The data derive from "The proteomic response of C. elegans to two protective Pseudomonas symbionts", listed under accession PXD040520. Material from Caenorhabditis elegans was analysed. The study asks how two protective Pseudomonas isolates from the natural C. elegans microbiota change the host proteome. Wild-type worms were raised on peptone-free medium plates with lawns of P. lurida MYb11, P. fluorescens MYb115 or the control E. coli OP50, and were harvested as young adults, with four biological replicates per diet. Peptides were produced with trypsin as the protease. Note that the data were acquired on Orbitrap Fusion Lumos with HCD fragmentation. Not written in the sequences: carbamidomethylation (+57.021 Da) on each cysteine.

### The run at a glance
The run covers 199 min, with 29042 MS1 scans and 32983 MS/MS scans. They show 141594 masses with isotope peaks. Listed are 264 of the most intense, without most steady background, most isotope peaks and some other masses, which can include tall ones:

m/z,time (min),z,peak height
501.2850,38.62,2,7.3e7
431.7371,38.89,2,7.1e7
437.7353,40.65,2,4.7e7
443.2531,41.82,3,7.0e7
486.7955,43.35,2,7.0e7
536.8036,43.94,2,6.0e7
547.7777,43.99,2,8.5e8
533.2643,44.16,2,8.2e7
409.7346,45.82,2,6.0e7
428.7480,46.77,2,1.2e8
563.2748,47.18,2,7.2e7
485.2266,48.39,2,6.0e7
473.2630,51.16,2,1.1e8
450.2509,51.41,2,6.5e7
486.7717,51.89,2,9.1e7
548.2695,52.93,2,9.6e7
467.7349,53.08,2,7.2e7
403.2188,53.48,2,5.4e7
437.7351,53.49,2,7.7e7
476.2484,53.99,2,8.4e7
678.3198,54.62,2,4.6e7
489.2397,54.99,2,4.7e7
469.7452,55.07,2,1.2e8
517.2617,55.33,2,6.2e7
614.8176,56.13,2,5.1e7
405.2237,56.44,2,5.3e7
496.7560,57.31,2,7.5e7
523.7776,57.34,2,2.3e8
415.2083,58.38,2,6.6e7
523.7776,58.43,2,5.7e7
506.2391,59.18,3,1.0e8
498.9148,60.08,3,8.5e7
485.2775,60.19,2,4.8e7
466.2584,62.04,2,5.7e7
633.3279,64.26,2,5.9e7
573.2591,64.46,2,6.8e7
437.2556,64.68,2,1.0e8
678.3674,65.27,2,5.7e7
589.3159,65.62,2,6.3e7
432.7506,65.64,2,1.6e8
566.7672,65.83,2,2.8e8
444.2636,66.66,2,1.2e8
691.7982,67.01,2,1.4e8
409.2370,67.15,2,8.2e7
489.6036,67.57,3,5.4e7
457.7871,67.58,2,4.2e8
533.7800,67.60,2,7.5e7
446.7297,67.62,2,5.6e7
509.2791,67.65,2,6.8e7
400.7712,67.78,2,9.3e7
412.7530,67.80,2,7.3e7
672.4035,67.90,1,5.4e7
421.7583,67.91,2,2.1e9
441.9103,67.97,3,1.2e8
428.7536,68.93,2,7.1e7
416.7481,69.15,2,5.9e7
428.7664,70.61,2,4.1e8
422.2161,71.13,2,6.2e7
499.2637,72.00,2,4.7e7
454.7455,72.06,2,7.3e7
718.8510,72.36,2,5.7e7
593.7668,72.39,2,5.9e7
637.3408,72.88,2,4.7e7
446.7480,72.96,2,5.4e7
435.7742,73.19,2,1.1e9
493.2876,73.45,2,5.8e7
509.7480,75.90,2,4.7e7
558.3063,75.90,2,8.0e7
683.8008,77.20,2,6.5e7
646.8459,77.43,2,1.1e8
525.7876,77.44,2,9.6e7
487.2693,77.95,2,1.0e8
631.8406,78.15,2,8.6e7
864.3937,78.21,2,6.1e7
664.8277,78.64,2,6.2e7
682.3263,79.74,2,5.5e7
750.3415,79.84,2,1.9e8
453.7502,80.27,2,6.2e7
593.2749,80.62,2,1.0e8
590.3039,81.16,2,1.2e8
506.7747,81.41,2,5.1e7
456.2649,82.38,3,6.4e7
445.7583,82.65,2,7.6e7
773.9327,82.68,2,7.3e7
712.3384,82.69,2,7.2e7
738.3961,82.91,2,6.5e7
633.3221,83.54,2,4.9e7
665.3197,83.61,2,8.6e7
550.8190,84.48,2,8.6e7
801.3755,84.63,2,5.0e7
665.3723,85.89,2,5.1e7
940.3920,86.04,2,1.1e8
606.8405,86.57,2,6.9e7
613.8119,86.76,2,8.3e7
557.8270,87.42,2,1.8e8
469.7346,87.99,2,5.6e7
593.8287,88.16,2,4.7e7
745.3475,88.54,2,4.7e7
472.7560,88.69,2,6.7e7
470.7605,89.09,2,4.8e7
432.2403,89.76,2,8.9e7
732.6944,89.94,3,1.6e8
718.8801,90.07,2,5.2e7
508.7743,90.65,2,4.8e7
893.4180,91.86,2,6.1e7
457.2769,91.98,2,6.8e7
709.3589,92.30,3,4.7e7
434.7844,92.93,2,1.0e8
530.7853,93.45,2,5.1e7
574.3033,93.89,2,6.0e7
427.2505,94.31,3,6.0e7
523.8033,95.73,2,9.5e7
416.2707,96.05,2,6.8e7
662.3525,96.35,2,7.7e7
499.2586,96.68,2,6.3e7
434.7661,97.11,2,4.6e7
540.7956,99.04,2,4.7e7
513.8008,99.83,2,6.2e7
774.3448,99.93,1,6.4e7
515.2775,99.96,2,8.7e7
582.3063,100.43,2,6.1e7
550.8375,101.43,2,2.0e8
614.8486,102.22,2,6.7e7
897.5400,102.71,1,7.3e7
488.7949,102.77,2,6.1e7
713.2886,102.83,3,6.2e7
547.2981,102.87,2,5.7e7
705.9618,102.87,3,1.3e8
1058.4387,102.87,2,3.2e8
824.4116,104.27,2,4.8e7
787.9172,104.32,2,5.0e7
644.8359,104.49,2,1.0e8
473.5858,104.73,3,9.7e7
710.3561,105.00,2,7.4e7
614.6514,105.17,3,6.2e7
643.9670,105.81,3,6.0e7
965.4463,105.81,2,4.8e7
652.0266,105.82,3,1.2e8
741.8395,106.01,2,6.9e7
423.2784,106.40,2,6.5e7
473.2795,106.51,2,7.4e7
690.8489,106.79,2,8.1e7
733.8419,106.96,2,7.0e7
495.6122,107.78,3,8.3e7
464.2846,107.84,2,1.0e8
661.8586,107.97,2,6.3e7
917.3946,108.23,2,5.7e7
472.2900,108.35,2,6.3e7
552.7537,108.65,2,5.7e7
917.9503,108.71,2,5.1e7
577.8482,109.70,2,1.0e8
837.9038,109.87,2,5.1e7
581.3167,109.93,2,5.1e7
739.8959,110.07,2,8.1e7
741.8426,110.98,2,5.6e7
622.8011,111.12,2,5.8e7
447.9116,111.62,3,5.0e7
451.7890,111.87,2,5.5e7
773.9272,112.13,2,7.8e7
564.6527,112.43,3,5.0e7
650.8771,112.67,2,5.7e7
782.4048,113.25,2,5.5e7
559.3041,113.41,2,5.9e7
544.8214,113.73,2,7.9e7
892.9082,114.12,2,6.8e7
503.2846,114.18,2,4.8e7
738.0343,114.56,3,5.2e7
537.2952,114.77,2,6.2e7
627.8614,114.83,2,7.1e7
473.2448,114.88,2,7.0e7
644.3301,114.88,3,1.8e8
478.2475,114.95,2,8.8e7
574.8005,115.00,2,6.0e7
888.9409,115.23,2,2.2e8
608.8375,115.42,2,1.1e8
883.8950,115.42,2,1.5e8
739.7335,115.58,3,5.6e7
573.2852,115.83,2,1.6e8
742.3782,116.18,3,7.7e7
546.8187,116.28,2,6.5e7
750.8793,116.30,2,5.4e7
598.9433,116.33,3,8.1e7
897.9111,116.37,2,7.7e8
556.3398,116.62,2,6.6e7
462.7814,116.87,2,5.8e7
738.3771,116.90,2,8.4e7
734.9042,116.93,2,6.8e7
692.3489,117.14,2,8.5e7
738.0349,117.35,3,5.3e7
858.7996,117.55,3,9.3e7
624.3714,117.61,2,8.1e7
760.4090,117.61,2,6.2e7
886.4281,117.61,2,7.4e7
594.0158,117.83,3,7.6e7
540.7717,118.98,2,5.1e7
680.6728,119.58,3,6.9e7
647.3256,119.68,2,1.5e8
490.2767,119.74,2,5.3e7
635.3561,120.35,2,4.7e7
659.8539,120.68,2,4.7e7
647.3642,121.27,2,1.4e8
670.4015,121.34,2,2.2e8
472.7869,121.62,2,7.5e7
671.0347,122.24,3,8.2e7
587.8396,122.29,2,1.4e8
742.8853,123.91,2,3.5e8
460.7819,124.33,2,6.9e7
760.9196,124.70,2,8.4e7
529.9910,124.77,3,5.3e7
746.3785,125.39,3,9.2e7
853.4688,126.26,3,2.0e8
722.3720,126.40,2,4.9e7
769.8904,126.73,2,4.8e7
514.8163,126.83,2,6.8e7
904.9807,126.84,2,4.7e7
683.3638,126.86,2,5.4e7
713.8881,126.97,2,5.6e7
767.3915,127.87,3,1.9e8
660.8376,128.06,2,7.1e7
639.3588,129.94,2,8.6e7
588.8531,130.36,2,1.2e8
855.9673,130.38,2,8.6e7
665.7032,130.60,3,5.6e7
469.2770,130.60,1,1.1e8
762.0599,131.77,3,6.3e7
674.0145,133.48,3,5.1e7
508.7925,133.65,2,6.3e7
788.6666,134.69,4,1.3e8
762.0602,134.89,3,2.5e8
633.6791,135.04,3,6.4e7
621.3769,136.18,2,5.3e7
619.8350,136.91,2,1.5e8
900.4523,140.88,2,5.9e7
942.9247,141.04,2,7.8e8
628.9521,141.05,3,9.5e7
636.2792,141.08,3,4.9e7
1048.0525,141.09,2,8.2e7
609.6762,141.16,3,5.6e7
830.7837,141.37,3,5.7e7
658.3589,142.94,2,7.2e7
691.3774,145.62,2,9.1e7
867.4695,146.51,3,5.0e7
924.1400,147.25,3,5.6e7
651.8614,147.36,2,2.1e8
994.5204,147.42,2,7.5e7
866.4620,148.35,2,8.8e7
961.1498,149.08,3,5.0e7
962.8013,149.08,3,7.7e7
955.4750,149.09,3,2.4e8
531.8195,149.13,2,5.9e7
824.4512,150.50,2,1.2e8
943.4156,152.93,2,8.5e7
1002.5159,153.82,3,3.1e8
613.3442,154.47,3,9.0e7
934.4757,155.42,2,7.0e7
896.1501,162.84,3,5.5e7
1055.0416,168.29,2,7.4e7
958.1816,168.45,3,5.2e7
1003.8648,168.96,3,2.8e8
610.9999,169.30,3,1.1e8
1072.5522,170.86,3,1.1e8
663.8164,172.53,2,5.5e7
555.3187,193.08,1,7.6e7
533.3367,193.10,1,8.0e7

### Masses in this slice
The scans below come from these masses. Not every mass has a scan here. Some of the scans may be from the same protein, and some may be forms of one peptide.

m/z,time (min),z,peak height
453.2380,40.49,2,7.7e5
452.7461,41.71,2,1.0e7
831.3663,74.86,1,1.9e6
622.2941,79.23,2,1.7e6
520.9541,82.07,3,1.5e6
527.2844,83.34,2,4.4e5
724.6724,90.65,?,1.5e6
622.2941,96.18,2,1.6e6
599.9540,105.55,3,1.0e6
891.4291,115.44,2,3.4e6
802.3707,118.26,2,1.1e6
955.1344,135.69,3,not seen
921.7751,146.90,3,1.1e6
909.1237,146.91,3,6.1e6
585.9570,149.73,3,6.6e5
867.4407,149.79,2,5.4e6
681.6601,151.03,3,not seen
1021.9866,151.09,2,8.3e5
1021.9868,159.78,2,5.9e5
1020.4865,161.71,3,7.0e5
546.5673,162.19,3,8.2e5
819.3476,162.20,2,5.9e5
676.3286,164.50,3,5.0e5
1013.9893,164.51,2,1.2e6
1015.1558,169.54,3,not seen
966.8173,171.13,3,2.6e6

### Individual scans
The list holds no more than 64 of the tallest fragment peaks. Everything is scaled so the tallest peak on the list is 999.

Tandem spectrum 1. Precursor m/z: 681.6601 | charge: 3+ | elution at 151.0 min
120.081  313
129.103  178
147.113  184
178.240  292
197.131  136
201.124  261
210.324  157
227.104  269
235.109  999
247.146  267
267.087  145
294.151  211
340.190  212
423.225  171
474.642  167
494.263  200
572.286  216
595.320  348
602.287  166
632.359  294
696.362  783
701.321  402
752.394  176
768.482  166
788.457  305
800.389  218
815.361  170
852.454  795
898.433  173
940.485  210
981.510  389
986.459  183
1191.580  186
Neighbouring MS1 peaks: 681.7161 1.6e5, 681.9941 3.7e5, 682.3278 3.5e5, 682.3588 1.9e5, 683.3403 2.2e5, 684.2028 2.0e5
Assigned peaks:
| m/z | ion |
|---|---|
| 120.081 | imm(F) |
| 129.103 | y1-H2O |
| 147.113 | y1 |
| 201.124 | internal VT |
| 227.104 | internal PE |
| 235.109 | a2 |
| 294.151 | y2 |
| 340.190 | internal PEL |
| 494.263 | y4 |
| 595.320 | y5 |
| 602.287 | b5 |
| 696.362 | y6 |
| 701.321 | internal PELTME |
| 788.457 | y8-CH4SO |
| 852.454 | y8 |
| 981.510 | y9 |
| 1191.580 | y11-H2O |
Likeliest peptide: DFPELTMEVEGVTTSIM[Oxidation]K (confidence 90%)

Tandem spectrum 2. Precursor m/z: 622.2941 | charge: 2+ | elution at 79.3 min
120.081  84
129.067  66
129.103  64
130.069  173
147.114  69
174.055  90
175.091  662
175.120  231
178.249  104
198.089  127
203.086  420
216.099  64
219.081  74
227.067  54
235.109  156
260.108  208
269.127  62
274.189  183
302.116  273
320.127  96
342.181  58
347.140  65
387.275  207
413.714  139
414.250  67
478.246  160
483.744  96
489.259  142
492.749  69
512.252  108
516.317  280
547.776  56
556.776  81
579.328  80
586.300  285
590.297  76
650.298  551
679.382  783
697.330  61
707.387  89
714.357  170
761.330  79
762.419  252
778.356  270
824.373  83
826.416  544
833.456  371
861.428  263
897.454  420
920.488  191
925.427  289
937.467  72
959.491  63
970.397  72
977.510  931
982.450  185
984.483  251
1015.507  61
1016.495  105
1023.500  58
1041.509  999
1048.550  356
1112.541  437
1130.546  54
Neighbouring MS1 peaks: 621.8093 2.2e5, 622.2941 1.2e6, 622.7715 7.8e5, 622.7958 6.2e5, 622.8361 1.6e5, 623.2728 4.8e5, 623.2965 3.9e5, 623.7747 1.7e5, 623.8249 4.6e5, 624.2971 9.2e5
Assigned peaks:
| m/z | ion |
|---|---|
| 129.067 | internal AG |
| 175.091 | a2 |
| 175.120 | y1 |
| 198.089 | internal AGS-H2O |
| 203.086 | b2 |
| 216.099 | internal AGS |
| 219.081 | internal AM[Oxidation] |
| 260.108 | b3 |
| 274.189 | y2 |
| 347.140 | b4 |
| 387.275 | y3 |
| 413.714 | y6(2+) |
| 483.744 | y8-H2O(2+) |
| 492.749 | y8(2+) |
| 512.252 | y9-H2O(2+) |
| 516.317 | y4 |
| 547.776 | y10-H2O(2+) |
| 556.776 | y10(2+) |
| 590.297 | p-CH4SO(2+) |
| 679.382 | y5 |
| 762.419 | y6-CH4SO |
| 826.416 | y6 |
| 833.456 | y7-CH4SO |
| 897.454 | y7 |
| 920.488 | y8-CH4SO |
| 970.397 | b9 |
| 977.510 | y9-CH4SO |
| 984.483 | y8 |
| 1023.500 | y9-H2O |
| 1041.509 | y9 |
| 1048.550 | y10-CH4SO |
| 1112.541 | y10 |
Likeliest peptide: MAGSAM[Oxidation]YELVR (confidence 99%)

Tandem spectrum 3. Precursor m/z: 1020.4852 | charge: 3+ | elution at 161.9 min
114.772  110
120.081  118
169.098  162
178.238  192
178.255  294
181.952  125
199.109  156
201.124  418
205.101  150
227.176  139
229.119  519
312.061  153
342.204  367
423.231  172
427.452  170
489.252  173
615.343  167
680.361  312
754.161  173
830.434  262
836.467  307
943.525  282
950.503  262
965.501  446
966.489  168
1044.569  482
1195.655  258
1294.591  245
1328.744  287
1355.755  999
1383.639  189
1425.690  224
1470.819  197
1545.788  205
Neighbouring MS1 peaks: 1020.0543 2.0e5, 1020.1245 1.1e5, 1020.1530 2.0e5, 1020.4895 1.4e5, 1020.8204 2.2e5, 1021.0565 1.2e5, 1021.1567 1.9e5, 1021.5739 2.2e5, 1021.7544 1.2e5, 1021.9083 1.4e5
Assigned peaks:
| m/z | ion |
|---|---|
| 120.081 | imm(F) |
| 680.361 | y6 |
| 836.467 | y8 |
| 965.501 | y9 |
| 1294.591 | b11 |
| 1425.690 | y13 |
Likeliest peptide: GNEM[Oxidation]SEVLRDFPELTMEVEGVTTSIMK selected as M+1 (confidence 60%)

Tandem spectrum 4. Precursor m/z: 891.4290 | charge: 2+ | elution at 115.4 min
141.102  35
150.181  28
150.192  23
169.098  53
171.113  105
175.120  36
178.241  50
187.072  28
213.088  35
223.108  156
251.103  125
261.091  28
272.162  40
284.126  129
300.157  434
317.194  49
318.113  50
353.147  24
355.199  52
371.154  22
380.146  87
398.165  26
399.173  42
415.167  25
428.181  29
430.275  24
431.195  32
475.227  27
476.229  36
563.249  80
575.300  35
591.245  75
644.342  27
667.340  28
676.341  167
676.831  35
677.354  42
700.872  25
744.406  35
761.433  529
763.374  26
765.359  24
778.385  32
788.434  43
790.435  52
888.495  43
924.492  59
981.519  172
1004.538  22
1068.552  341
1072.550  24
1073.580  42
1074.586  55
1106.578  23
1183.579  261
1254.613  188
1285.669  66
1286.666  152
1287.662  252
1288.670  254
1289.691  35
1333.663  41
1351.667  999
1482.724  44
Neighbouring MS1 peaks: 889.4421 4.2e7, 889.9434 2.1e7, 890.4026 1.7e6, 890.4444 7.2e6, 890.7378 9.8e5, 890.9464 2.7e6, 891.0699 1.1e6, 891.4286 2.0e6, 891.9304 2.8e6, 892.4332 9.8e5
Assigned peaks:
| m/z | ion |
|---|---|
| 141.102 | internal PA-CO |
| 169.098 | internal PA |
| 171.113 | b2 |
| 175.120 | y1 |
| 187.072 | internal GE |
| 261.091 | internal EM |
| 272.162 | a3 |
| 284.126 | internal PAD |
| 300.157 | b3 |
| 317.194 | y3 |
| 318.113 | internal GEM |
| 415.167 | internal GEMP |
| 428.181 | internal PADSG |
| 430.275 | y4 |
| 431.195 | b4 |
| 591.245 | internal PADSGY |
| 667.340 | y13-H2O(2+) |
| 676.341 | y13(2+) |
| 744.406 | y7-NH3 |
| 761.433 | y7 |
| 924.492 | y8 |
| 981.519 | y9 |
| 1068.552 | y10 |
| 1183.579 | y11 |
| 1254.613 | y12 |
| 1333.663 | y13-H2O |
| 1351.667 | y13 |
| 1482.724 | y14 |
Likeliest peptide: LGEMPADSGYPAYLAAR (confidence 99%)

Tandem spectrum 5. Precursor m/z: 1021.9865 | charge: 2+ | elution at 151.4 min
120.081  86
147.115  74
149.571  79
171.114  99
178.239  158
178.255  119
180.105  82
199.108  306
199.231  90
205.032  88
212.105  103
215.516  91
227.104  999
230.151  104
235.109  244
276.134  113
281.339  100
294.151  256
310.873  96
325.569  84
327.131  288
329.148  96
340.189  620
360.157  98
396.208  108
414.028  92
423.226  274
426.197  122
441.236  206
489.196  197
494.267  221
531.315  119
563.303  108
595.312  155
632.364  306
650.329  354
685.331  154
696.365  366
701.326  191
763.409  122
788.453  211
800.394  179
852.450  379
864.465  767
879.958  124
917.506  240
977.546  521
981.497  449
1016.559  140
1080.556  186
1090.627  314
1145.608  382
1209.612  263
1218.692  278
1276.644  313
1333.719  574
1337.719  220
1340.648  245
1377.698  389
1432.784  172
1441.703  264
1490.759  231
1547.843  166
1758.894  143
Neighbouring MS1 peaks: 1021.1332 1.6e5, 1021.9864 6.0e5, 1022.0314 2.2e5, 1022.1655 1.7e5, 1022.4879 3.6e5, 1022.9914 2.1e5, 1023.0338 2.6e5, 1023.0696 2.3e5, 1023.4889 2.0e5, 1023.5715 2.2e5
The same neutral mass as scan 1, at another charge and at about the same time. Recurring here: that scan's y1, y2, y4, y5, y6, y8 and y9.
Assigned peaks:
| m/z | ion |
|---|---|
| 120.081 | imm(F) |
| 147.115 | y1 |
| 230.151 | y2-CH4SO |
| 235.109 | a2 |
| 294.151 | y2 |
| 340.189 | internal PEL |
| 360.157 | b3 |
| 441.236 | internal PELT |
| 489.196 | b4 |
| 494.267 | y4 |
| 531.315 | y5-CH4SO |
| 595.312 | y5 |
| 632.364 | y6-CH4SO |
| 685.331 | b6-H2O |
| 696.365 | y6 |
| 701.326 | internal PELTME |
| 788.453 | y8-CH4SO |
| 852.450 | y8 |
| 981.497 | y9 |
| 1080.556 | y10 |
| 1145.608 | y11-CH4SO |
| 1209.612 | y11 |
| 1340.648 | y12 |
| 1377.698 | y13-CH4SO |
| 1441.703 | y13 |
Likeliest peptide: DFPELTMEVEGVTTSIM[Oxidation]K (confidence 99%)

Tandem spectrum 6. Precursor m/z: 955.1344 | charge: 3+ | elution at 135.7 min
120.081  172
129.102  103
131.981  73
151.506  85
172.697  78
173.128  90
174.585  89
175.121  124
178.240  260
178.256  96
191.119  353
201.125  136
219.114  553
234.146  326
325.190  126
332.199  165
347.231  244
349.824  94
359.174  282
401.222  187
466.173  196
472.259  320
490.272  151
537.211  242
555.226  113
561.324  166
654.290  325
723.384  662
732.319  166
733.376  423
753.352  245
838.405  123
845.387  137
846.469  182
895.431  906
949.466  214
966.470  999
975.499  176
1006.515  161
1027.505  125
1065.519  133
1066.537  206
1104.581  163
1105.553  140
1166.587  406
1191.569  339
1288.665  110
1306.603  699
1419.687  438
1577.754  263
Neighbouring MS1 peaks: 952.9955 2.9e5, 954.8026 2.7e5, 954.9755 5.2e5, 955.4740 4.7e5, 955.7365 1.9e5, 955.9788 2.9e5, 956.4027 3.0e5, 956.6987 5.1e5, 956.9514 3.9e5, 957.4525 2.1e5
Assigned peaks: -
Likeliest peptide: not identified
Part of the spectrum fits: AFLSAIDSEEIGDDVISK (2+), giving b2 219.114, y2 234.146, b3 332.199, y3 347.231, y5 561.324, y7 733.376, y9 975.499, y11 1191.569, y12 1306.603, y13 1419.687, y15 1577.754

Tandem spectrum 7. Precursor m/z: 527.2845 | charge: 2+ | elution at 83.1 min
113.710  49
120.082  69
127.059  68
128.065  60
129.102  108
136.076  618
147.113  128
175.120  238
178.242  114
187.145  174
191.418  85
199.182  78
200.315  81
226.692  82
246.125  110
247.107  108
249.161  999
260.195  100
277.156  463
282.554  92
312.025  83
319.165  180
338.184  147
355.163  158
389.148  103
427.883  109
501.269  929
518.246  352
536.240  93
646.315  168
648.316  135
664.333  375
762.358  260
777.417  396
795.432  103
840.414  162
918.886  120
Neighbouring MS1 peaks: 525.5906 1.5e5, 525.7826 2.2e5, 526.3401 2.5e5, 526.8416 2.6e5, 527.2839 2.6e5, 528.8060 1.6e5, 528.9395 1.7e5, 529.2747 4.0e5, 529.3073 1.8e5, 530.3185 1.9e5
Assigned peaks:
| m/z | ion |
|---|---|
| 129.102 | y1-H2O |
| 136.076 | imm(Y) |
| 147.113 | y1 |
| 249.161 | a2 |
| 277.156 | b2 |
| 355.163 | internal PEQ |
| 501.269 | y4 |
| 646.315 | y5-H2O |
| 664.333 | y5 |
| 777.417 | y6 |
Likeliest peptide: YLIYPEQK (confidence 98%)

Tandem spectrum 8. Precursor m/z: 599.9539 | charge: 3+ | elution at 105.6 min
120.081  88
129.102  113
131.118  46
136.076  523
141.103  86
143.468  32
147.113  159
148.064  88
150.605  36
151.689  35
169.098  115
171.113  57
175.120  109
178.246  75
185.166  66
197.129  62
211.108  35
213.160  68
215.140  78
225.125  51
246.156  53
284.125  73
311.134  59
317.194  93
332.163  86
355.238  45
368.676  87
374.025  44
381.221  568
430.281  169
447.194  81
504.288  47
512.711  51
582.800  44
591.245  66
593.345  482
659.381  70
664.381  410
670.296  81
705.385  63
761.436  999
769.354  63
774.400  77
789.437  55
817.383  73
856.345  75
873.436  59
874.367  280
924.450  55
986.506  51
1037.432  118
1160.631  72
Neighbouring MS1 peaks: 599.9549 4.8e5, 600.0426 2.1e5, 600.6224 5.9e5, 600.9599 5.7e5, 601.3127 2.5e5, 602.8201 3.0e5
Compared with scan 4, the neutral mass is about 16.00 Da heavier. Recurring here: scan 4's b2, y1, y3, y4 and y7. Shifted by that mass: that scan's b4 to 447.194.
Assigned peaks:
| m/z | ion |
|---|---|
| 136.076 | imm(Y) |
| 141.103 | internal PA-CO |
| 169.098 | internal PA |
| 171.113 | b2 |
| 175.120 | y1 |
| 246.156 | y2 |
| 284.125 | internal PAD |
| 317.194 | y3 |
| 332.163 | internal YPA |
| 381.221 | y7(2+) |
| 430.281 | y4 |
| 447.194 | b4 |
| 591.245 | internal PADSGY |
| 593.345 | y5 |
| 664.381 | y6 |
| 761.436 | y7 |
| 874.367 | b9 |
| 1037.432 | b10 |
Likeliest peptide: LGEM[Oxidation]PADSGYPAYLAAR (confidence 99%)

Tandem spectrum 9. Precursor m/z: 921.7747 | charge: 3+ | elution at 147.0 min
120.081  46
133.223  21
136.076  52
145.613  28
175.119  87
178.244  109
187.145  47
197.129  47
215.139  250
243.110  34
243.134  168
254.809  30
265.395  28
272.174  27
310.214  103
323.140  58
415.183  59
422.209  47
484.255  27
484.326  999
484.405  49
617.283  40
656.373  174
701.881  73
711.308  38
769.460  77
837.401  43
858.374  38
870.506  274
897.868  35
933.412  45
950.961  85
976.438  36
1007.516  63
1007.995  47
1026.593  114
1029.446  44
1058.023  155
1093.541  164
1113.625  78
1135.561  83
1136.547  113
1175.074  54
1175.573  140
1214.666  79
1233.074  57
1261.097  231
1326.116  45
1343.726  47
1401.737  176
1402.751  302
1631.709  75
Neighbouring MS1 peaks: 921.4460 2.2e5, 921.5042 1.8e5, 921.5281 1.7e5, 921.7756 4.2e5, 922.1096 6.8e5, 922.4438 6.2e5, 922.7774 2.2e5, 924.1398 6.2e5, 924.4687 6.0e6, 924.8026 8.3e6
Assigned peaks:
| m/z | ion |
|---|---|
| 136.076 | imm(Y) |
| 175.119 | y1 |
| 197.129 | internal PV |
| 215.139 | a2 |
| 243.134 | b2 |
| 310.214 | internal PVL |
| 415.183 | b4 |
| 484.326 | y4 |
| 656.373 | y6 |
| 769.460 | y7 |
| 837.401 | y15(2+) |
| 870.506 | y8 |
| 950.961 | y17(2+) |
| 1026.593 | y10 |
| 1058.023 | y19(2+) |
| 1093.541 | y20(2+) |
| 1113.625 | y11 |
| 1175.074 | y21(2+) |
| 1175.573 | y21(2+) 13C |
| 1214.666 | y12 |
| 1261.097 | y23(2+) |
| 1343.726 | y13 |
Likeliest peptide: LEGDYATIQVYEETSGVTIGDPVLR and a potassium ion in place of a proton (+37.956 Da), position not fixed by the fragments (confidence 90%)

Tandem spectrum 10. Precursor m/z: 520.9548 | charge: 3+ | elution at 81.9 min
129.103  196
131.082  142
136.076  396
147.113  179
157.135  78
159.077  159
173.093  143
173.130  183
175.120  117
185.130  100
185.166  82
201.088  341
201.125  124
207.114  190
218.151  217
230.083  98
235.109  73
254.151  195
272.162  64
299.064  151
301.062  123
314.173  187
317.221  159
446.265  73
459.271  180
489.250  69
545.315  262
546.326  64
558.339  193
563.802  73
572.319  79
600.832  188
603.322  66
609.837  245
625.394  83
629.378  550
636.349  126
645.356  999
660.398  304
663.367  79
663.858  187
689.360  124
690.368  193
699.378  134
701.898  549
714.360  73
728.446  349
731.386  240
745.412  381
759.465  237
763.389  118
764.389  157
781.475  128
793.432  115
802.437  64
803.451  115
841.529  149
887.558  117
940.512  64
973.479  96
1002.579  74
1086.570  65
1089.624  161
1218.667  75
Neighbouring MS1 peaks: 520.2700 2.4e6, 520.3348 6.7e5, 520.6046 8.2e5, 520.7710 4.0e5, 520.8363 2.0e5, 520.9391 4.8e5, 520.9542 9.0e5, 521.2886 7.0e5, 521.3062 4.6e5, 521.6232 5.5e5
Assigned peaks:
| m/z | ion |
|---|---|
| 129.103 | y1-H2O |
| 131.082 | a2 |
| 147.113 | y1 |
| 157.135 | internal LA-CO |
| 159.077 | b2 |
| 173.093 | internal AE-CO |
| 185.130 | internal LA |
| 201.088 | internal AE |
| 201.125 | y2-NH3 |
| 218.151 | y2 |
| 254.151 | b3-H2O |
| 272.162 | b3 |
| 314.173 | internal LAE |
| 317.221 | y3 |
| 446.265 | y4 |
| 545.315 | y10(2+) |
| 600.832 | y11-H2O(2+) |
| 609.837 | y11(2+) |
| 636.349 | y12-H2O(2+) |
| 645.356 | y12(2+) |
| 660.398 | y6 |
| 701.898 | y13(2+) |
| 745.412 | y14(2+) |
| 759.465 | y7 |
| 887.558 | y8 |
| 1002.579 | y9 |
| 1089.624 | y10 |
| 1218.667 | y11 |
Likeliest peptide: ASLAESDKVTLEVAK (confidence 99%)

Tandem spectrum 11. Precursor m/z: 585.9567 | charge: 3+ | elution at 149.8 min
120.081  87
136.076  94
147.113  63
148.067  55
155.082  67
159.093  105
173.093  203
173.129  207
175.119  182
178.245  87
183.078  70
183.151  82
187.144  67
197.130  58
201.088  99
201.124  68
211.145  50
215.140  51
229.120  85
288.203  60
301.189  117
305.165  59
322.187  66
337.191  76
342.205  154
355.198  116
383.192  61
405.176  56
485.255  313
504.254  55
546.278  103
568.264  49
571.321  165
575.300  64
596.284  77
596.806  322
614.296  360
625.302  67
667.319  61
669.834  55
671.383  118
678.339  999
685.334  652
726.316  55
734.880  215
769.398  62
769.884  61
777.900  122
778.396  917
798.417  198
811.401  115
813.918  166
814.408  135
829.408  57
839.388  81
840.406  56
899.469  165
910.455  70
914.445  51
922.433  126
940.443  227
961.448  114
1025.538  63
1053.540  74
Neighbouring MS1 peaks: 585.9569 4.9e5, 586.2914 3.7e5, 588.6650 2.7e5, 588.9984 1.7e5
Assigned peaks: -
Likeliest peptide: no confident match

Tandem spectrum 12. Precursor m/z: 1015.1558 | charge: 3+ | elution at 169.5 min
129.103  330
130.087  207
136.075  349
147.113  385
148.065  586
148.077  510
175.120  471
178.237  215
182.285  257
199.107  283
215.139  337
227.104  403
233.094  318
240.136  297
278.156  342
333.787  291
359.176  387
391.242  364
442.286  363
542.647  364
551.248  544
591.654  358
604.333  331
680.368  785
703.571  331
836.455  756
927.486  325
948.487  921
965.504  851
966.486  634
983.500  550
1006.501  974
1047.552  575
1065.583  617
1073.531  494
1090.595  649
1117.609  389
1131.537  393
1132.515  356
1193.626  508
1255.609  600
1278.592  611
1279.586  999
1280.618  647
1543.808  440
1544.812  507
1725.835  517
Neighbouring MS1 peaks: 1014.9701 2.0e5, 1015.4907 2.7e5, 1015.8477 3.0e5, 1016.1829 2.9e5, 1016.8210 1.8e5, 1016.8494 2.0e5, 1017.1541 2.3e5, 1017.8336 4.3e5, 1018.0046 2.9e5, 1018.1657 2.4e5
Assigned peaks:
| m/z | ion |
|---|---|
| 129.103 | y1-H2O |
| 130.087 | y1-NH3 |
| 147.113 | y1 |
| 278.156 | y2 |
| 391.242 | y3 |
| 680.368 | y6 |
| 836.455 | y8 |
| 948.487 | y9-NH3 |
| 965.504 | y9 |
| 1047.552 | y10-NH3 |
| 1131.537 | b10 |
| 1132.515 | b20(2+) |
| 1193.626 | y11 |
| 1278.592 | b11 |
| 1279.586 | b11 13C |
Likeliest peptide: GNEMSEVLRDFPELTMEVEGVTTSIMK selected as M+1 (confidence 90%)

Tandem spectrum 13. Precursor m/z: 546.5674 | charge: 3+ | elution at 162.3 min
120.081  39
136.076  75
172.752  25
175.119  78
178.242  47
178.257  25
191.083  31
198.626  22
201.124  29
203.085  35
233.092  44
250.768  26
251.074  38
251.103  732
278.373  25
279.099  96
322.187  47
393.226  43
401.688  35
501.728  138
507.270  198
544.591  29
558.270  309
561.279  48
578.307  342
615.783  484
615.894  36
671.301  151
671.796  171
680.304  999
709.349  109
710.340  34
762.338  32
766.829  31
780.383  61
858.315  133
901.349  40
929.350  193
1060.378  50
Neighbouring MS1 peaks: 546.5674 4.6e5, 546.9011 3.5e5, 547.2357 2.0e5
Assigned peaks:
| m/z | ion |
|---|---|
| 120.081 | imm(F) |
| 136.076 | imm(Y) |
| 175.119 | y1 |
| 203.085 | internal AM |
| 251.103 | a2 |
| 279.099 | b2 |
| 322.187 | y2 |
| 393.226 | y3 |
| 501.728 | y9(2+) |
| 507.270 | y4 |
| 558.270 | y10(2+) |
| 561.279 | y5-NH3 |
| 578.307 | y5 |
| 615.783 | y11(2+) |
| 671.301 | y12-H2O(2+) |
| 671.796 | y12-NH3(2+) |
| 680.304 | y12(2+) |
| 709.349 | y6 |
| 780.383 | y7 |
| 858.315 | b7 |
| 929.350 | b8 |
Likeliest peptide: DYEDLAEAMANAFR with a sodium ion in place of a proton (+21.982 Da) (unlocalised) (confidence 90%)

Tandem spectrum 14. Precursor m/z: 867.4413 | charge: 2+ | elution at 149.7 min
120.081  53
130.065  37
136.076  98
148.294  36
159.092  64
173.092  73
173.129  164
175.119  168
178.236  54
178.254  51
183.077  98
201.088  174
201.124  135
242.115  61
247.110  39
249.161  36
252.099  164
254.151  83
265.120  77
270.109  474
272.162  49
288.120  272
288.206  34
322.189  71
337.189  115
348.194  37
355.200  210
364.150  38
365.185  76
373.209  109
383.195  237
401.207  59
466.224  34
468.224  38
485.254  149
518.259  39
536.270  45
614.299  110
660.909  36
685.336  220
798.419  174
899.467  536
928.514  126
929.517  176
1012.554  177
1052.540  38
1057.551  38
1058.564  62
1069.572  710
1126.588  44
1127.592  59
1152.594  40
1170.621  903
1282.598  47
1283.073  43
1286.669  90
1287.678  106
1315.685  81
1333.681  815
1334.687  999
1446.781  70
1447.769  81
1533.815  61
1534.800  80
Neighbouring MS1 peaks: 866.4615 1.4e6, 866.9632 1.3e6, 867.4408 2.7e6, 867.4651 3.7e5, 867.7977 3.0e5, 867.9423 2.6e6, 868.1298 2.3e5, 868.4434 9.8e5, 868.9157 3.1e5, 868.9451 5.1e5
Assigned peaks:
| m/z | ion |
|---|---|
| 120.081 | imm(F) |
| 136.076 | imm(Y) |
| 173.092 | a2 |
| 173.129 | internal SI-CO |
| 175.119 | y1 |
| 183.077 | b2-H2O |
| 201.088 | b2 |
| 201.124 | internal SI |
| 247.110 | internal YT-H2O |
| 254.151 | internal ASI-H2O |
| 265.120 | internal YT |
| 270.109 | b3-H2O |
| 272.162 | internal ASI |
| 288.120 | b3 |
| 322.189 | y2 |
| 364.150 | internal AEY |
| 373.209 | a4 |
| 383.195 | b4-H2O |
| 401.207 | b4 |
| 468.224 | y3-NH3 |
| 485.254 | y3 |
| 614.299 | y4 |
| 685.336 | y5 |
| 798.419 | y6 |
| 899.467 | y7 |
| 1012.554 | y8 |
| 1052.540 | y9-NH3 |
| 1069.572 | y9 |
| 1170.621 | y10 |
| 1315.685 | y11-H2O |
| 1333.681 | y11 |
| 1334.687 | y11 13C |
| 1446.781 | y12 |
| 1533.815 | y13 |
Likeliest peptide: EASIYTGITLAEYFR (confidence 99%)

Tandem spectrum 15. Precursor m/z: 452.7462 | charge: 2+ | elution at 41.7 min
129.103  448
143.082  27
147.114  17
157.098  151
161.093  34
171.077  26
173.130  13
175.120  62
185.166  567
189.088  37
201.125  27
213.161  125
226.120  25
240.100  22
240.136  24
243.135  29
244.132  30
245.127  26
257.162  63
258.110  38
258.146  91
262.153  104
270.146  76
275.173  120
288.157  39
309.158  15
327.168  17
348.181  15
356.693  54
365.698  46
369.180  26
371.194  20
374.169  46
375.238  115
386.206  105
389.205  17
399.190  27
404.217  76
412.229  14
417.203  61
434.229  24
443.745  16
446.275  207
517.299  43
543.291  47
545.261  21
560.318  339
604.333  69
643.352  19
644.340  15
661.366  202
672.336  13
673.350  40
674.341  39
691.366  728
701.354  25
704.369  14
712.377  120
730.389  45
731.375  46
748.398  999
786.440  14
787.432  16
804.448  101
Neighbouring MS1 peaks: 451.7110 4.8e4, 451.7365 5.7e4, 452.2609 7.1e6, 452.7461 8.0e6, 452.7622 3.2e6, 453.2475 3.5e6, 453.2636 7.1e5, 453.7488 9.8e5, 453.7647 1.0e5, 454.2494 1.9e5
Assigned peaks:
| m/z | ion |
|---|---|
| 129.103 | a2 |
| 157.098 | b2 |
| 161.093 | internal ST-CO |
| 171.077 | internal ST-H2O |
| 173.130 | internal LS-CO |
| 175.120 | y1 |
| 189.088 | internal ST |
| 201.125 | internal LS |
| 226.120 | b3-H2O |
| 244.132 | b3 |
| 245.127 | y2-NH3 |
| 262.153 | y2 |
| 270.146 | internal VST-H2O |
| 288.157 | internal VST |
| 327.168 | b4-H2O |
| 365.698 | y7-H2O(2+) |
| 374.169 | internal STNA |
| 375.238 | y3 |
| 386.206 | internal NALS |
| 443.745 | p-H2O(2+) |
| 446.275 | y4 |
| 543.291 | y5-NH3 |
| 560.318 | y5 |
| 644.340 | y6-NH3 |
| 661.366 | y6 |
| 730.389 | y7-H2O |
| 731.375 | y7-NH3 |
| 748.398 | y7 |
Likeliest peptide: GVSTNALSR (confidence 99%)
Probable second peptide in the scan: VISSIEQK (2+), giving y1 147.114, b2 213.161, y2 275.173, y3 404.217, y4 517.299, y5 604.333, y6 691.366, y7 804.448

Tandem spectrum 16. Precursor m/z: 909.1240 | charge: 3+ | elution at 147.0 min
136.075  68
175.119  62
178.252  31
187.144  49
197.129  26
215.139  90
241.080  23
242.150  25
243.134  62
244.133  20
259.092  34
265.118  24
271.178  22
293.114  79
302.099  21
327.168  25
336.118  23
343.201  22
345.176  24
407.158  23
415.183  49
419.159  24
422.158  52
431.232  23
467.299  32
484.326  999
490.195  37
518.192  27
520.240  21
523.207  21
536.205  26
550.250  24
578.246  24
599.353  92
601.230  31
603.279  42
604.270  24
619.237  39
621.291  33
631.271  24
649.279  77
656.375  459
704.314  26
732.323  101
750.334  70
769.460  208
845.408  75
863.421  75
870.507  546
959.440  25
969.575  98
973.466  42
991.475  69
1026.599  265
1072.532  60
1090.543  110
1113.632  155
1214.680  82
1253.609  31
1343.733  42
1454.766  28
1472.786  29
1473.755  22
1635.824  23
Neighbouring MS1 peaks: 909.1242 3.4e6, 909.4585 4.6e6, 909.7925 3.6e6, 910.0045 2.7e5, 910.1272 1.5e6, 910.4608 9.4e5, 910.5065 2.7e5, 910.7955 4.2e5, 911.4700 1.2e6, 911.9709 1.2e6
Compared with scan 9, this peptide measures about 37.95 Da lighter. Shared peaks include scan 9's y4, y6, y7, y8, y10, y11, y12 and y13.
Assigned peaks:
| m/z | ion |
|---|---|
| 136.075 | imm(Y) |
| 175.119 | y1 |
| 197.129 | internal PV |
| 215.139 | a2 |
| 242.150 | internal IQ |
| 243.134 | b2 |
| 259.092 | internal EE |
| 265.118 | internal YE-CO |
| 271.178 | y2-NH3 |
| 293.114 | internal YE |
| 302.099 | internal EGD |
| 336.118 | internal GDY |
| 343.201 | internal TIQ |
| 345.176 | internal TSGV |
| 407.158 | internal GDYA |
| 415.183 | b4 |
| 422.158 | internal YEE |
| 467.299 | y4-NH3 |
| 484.326 | y4 |
| 520.240 | internal QVYE |
| 523.207 | internal YEET |
| 550.250 | a5 |
| 578.246 | b5 |
| 599.353 | y5 |
| 621.291 | a6 |
| 631.271 | b6-H2O |
| 649.279 | b6 |
| 656.375 | y6 |
| 732.323 | b7-H2O |
| 750.334 | b7 |
| 769.460 | y7 |
| 845.408 | b8-H2O |
| 863.421 | b8 |
| 870.507 | y8 |
| 969.575 | y9 |
| 973.466 | b9-H2O |
| 991.475 | b9 |
| 1026.599 | y10 |
| 1072.532 | b10-H2O |
| 1090.543 | b10 |
| 1113.632 | y11 |
| 1214.680 | y12 |
| 1253.609 | b11 |
| 1343.733 | y13 |
| 1454.766 | y14-H2O |
| 1635.824 | y15 |
Likeliest peptide: LEGDYATIQVYEETSGVTIGDPVLR (confidence 99%)

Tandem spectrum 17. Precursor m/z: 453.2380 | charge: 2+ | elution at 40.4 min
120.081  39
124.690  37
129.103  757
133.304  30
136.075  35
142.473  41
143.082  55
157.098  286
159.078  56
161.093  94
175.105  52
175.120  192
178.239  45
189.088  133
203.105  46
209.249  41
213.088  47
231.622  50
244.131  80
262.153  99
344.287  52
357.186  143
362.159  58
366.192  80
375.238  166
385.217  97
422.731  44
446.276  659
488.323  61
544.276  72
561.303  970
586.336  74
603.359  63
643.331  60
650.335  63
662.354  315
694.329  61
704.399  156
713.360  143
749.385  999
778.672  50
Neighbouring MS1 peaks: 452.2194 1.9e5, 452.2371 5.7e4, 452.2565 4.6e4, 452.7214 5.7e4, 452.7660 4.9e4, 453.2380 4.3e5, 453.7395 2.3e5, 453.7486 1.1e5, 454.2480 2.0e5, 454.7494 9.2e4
Relative to scan 15, this peptide measures about 0.98 Da heavier. Recurring here: that scan's b2, b3, y1, y2, y3 and y4. Shifted by that mass: that scan's y5 to 561.303, y6 to 662.354, y7 to 749.385.
Assigned peaks:
| m/z | ion |
|---|---|
| 129.103 | a2 |
| 157.098 | b2 |
| 161.093 | internal ST-CO |
| 175.120 | y1 |
| 189.088 | internal ST |
| 244.131 | b3 |
| 262.153 | y2 |
| 366.192 | y7-H2O(2+) |
| 375.238 | y3 |
| 446.276 | y4 |
| 544.276 | y5-NH3 |
| 561.303 | y5 |
| 662.354 | y6 |
| 749.385 | y7 |
Likeliest peptide: GVSTN[Deamidated]ALSR (confidence 99%)

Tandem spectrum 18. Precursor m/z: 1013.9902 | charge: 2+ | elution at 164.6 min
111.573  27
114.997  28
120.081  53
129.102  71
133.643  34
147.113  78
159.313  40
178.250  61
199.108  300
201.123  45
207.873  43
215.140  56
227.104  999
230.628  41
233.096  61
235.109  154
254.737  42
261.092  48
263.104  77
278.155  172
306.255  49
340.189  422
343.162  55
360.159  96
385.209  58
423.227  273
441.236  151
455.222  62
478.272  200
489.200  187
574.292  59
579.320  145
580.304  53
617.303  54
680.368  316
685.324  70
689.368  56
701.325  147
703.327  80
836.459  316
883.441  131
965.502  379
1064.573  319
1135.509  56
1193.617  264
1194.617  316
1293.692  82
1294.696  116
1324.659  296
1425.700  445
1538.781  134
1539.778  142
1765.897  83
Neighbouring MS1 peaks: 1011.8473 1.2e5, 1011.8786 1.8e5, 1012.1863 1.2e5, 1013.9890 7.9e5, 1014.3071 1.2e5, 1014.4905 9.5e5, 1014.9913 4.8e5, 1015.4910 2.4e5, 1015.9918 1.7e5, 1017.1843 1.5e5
Compared with scan 5, the neutral mass is about 15.99 Da lighter. Shared peaks include scan 5's b3, b4 and y1. Moved by the same mass: scan 5's y2 to 278.155, y4 to 478.272, y5 to 579.320, y6 to 680.368, y8 to 836.459.
Assigned peaks:
| m/z | ion |
|---|---|
| 120.081 | imm(F) |
| 129.102 | y1-H2O |
| 147.113 | y1 |
| 199.108 | internal PE-CO |
| 201.123 | internal VT |
| 215.140 | internal LT |
| 227.104 | internal PE |
| 233.096 | internal TM |
| 235.109 | a2 |
| 261.092 | internal ME |
| 263.104 | b2 |
| 278.155 | y2 |
| 340.189 | internal PEL |
| 360.159 | b3 |
| 385.209 | internal VEGV |
| 441.236 | internal PELT |
| 478.272 | y4 |
| 489.200 | b4 |
| 579.320 | y5 |
| 680.368 | y6 |
| 685.324 | b6-H2O |
| 701.325 | internal PELTME |
| 703.327 | b6 |
| 836.459 | y8 |
| 965.502 | y9 |
| 1064.573 | y10 |
| 1193.617 | y11 |
| 1194.617 | y11 13C |
| 1324.659 | y12 |
| 1425.700 | y13 |
| 1538.781 | y14 |
| 1539.778 | y14 13C |
Likeliest peptide: DFPELTMEVEGVTTSIMK (confidence 99%)

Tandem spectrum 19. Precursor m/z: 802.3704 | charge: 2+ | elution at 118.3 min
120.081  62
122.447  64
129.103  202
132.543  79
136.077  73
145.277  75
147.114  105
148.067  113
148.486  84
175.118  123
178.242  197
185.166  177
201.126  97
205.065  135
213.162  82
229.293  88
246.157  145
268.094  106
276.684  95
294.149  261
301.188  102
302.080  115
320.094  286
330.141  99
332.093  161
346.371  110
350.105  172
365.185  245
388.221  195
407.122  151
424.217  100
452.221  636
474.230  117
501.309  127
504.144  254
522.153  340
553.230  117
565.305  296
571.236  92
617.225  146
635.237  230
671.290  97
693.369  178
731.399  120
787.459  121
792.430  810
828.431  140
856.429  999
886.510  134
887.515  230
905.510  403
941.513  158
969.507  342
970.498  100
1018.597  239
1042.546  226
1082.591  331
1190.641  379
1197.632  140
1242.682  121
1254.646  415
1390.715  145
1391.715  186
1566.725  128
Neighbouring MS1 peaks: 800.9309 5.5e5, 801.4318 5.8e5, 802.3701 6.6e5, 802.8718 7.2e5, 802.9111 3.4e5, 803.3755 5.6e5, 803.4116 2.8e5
Assigned peaks:
| m/z | ion |
|---|---|
| 129.103 | y1-H2O |
| 136.077 | imm(Y) |
| 147.114 | y1 |
| 201.126 | internal LS |
| 205.065 | internal M[Oxidation]G |
| 294.149 | y2 |
| 301.188 | y3-CH4SO |
| 320.094 | internal M[Oxidation]GD |
| 332.093 | b3-H2O |
| 350.105 | b3 |
| 365.185 | y3 |
| 388.221 | y4-CH4SO |
| 407.122 | b4 |
| 452.221 | y4 |
| 501.309 | y5-CH4SO |
| 504.144 | b5-H2O |
| 522.153 | b5 |
| 565.305 | y5 |
| 571.236 | b6-CH4SO |
| 617.225 | b6-H2O |
| 635.237 | b6 |
| 693.369 | y6 |
| 792.430 | y7-CH4SO |
| 856.429 | y7 |
| 905.510 | y8-CH4SO |
| 969.507 | y8 |
| 1018.597 | y9-CH4SO |
| 1082.591 | y9 |
| 1190.641 | y11-CH4SO |
| 1197.632 | y10 |
| 1254.646 | y11 |
Likeliest peptide: DSM[Oxidation]GDLIYQLSAM[Oxidation]K (confidence 99%)

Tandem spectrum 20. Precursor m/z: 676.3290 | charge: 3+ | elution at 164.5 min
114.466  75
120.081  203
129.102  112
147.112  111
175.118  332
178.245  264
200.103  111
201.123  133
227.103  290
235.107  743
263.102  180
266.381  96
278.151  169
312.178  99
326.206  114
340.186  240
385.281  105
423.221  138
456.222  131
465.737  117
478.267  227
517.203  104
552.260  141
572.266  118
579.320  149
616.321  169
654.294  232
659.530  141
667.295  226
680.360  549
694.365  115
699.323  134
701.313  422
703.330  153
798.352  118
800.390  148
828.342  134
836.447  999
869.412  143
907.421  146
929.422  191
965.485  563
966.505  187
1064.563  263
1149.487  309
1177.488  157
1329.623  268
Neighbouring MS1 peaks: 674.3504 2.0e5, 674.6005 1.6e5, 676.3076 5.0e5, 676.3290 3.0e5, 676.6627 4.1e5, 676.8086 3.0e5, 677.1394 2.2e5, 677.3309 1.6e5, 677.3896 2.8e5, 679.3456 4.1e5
The same neutral mass as scan 18, at another charge and at about the same time. The peaks in common include that scan's y1, y2, y4, y5, y6, y8, y9 and y10.
Assigned peaks:
| m/z | ion |
|---|---|
| 120.081 | imm(F) |
| 129.102 | y1-H2O |
| 147.112 | y1 |
| 201.123 | internal VT |
| 227.103 | internal PE |
| 235.107 | a2 |
| 263.102 | b2 |
| 278.151 | y2 |
| 340.186 | internal PEL |
| 478.267 | y4 |
| 579.320 | y5 |
| 680.360 | y6 |
| 701.313 | internal PELTME |
| 703.330 | b6 |
| 836.447 | y8 |
| 965.485 | y9 |
| 1064.563 | y10 |
| 1329.623 | b12-H2O |
Likeliest peptide: DFPELTMEVEGVTTSIMK (confidence 99%)

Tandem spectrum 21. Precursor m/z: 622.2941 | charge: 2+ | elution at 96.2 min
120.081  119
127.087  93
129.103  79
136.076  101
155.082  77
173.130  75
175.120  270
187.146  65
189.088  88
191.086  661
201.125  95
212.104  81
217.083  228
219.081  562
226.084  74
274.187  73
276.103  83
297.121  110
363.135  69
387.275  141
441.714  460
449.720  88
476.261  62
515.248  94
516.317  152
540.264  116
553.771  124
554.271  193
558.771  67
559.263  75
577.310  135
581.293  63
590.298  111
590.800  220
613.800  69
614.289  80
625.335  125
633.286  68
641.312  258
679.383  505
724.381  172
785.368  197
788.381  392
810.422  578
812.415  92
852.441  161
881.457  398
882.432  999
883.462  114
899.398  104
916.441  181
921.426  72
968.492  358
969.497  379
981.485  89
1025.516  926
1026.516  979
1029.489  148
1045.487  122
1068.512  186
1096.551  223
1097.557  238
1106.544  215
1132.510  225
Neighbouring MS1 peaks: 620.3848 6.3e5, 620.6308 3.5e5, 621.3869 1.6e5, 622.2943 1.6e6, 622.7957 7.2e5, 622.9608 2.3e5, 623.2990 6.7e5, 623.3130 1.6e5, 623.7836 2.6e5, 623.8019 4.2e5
Same precursor as scan 2, but 17 min later. A modification may sit on another residue here, which would move the fragments between the two sites. Recurring here: that scan's y1, y2, y3, y4 and y5.
Assigned peaks:
| m/z | ion |
|---|---|
| 136.076 | imm(Y) |
| 155.082 | b2-CH4SO |
| 175.120 | y1 |
| 191.086 | a2 |
| 212.104 | b3-CH4SO |
| 219.081 | b2 |
| 274.187 | y2 |
| 276.103 | b3 |
| 363.135 | b4 |
| 387.275 | y3 |
| 516.317 | y4 |
| 540.264 | y10-NH3(2+) |
| 590.298 | p-CH4SO(2+) |
| 679.383 | y5 |
| 810.422 | y6 |
| 881.457 | y7 |
| 968.492 | y8 |
| 969.497 | y8 13C |
| 1025.516 | y9 |
| 1026.516 | y9 13C |
| 1096.551 | y10 |
| 1097.557 | y10 13C |
Likeliest peptide: M[Oxidation]AGSAMYELVR (confidence 99%)

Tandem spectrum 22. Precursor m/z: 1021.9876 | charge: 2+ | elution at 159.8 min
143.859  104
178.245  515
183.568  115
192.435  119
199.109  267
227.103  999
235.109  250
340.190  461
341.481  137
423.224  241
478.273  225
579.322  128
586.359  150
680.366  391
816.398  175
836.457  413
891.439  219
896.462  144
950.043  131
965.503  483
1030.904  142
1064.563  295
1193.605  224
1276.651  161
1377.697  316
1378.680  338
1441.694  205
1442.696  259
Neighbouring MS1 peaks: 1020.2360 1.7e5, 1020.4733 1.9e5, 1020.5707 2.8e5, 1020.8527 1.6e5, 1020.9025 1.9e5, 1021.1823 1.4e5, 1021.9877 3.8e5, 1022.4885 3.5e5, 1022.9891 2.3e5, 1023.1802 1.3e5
Compared with scan 18, the neutral mass is about 15.99 Da heavier. Recurring here: scan 18's y4, y5, y6, y8, y9, y10 and y11. Moved by the same mass: scan 18's y13 to 1441.694.
Assigned peaks:
| m/z | ion |
|---|---|
| 235.109 | a2 |
| 340.190 | internal PEL |
| 478.273 | y4 |
| 579.322 | y5 |
| 680.366 | y6 |
| 836.457 | y8 |
| 965.503 | y9 |
| 1064.563 | y10 |
| 1193.605 | y11 |
| 1276.651 | y12-CH4SO |
| 1377.697 | y13-CH4SO |
| 1441.694 | y13 |
| 1442.696 | y13 13C |
Likeliest peptide: DFPELTM[Oxidation]EVEGVTTSIMK (confidence 90%)

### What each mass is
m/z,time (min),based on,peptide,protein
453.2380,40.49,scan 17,GVSTN[Deamidated]ALSR,vha-13
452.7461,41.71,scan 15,GVSTNALSR,vha-13
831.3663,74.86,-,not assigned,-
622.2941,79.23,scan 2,MAGSAM[Oxidation]YELVR,vha-13
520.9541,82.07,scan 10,ASLAESDKVTLEVAK,vha-13
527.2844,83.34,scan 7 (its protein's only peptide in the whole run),YLIYPEQK,ndg-4 (rests on one peptide)
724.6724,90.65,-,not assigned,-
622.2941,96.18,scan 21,M[Oxidation]AGSAMYELVR,vha-13
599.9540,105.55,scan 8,LGEM[Oxidation]PADSGYPAYLAAR,vha-13
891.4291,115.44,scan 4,LGEMPADSGYPAYLAAR,vha-13
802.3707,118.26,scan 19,DSM[Oxidation]GDLIYQLSAM[Oxidation]K,vha-13
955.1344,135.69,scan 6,not assigned,-
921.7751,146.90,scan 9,LEGDYATIQVYEETSGVTIGDPVLR + a potassium ion in place of a proton (+37.956 Da) (site open),vha-13
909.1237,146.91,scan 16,LEGDYATIQVYEETSGVTIGDPVLR,vha-13
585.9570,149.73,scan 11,not assigned,-
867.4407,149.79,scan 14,EASIYTGITLAEYFR,vha-13
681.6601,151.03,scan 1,DFPELTMEVEGVTTSIM[Oxidation]K,vha-13
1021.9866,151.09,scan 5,DFPELTMEVEGVTTSIM[Oxidation]K,vha-13
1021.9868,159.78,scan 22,DFPELTM[Oxidation]EVEGVTTSIMK,vha-13
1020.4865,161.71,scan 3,GNEM[Oxidation]SEVLRDFPELTMEVEGVTTSIMK selected as M+1 (uncertain),"vha-13, if the peptide is right"
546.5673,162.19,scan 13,"DYEDLAEAMANAFR and a sodium ion in place of a proton (+21.982 Da), position not fixed by the fragments",vha-13
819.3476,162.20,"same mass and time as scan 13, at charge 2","DYEDLAEAMANAFR plus a sodium ion in place of a proton (+21.982 Da), site not determined",vha-13
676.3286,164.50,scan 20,DFPELTMEVEGVTTSIMK,vha-13
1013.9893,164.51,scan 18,DFPELTMEVEGVTTSIMK,vha-13
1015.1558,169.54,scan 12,GNEMSEVLRDFPELTMEVEGVTTSIMK selected as M+1,vha-13
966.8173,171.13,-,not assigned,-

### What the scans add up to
- Scans 1, 2, 4, 5, 8, 9, 10, 12, 13, 14, 15, 16, 17, 18, 19, 20, 21 and 22: 10 peptides of V-type proton ATPase catalytic subunit A (vha-13, Q9XW92). These scans cover residues 23-33, 46-70, 110-118, 270-296, 313-327, 354-370, 488-502, 561-574 and 589-602 of its 606 residues. Scan 3 may belong here too.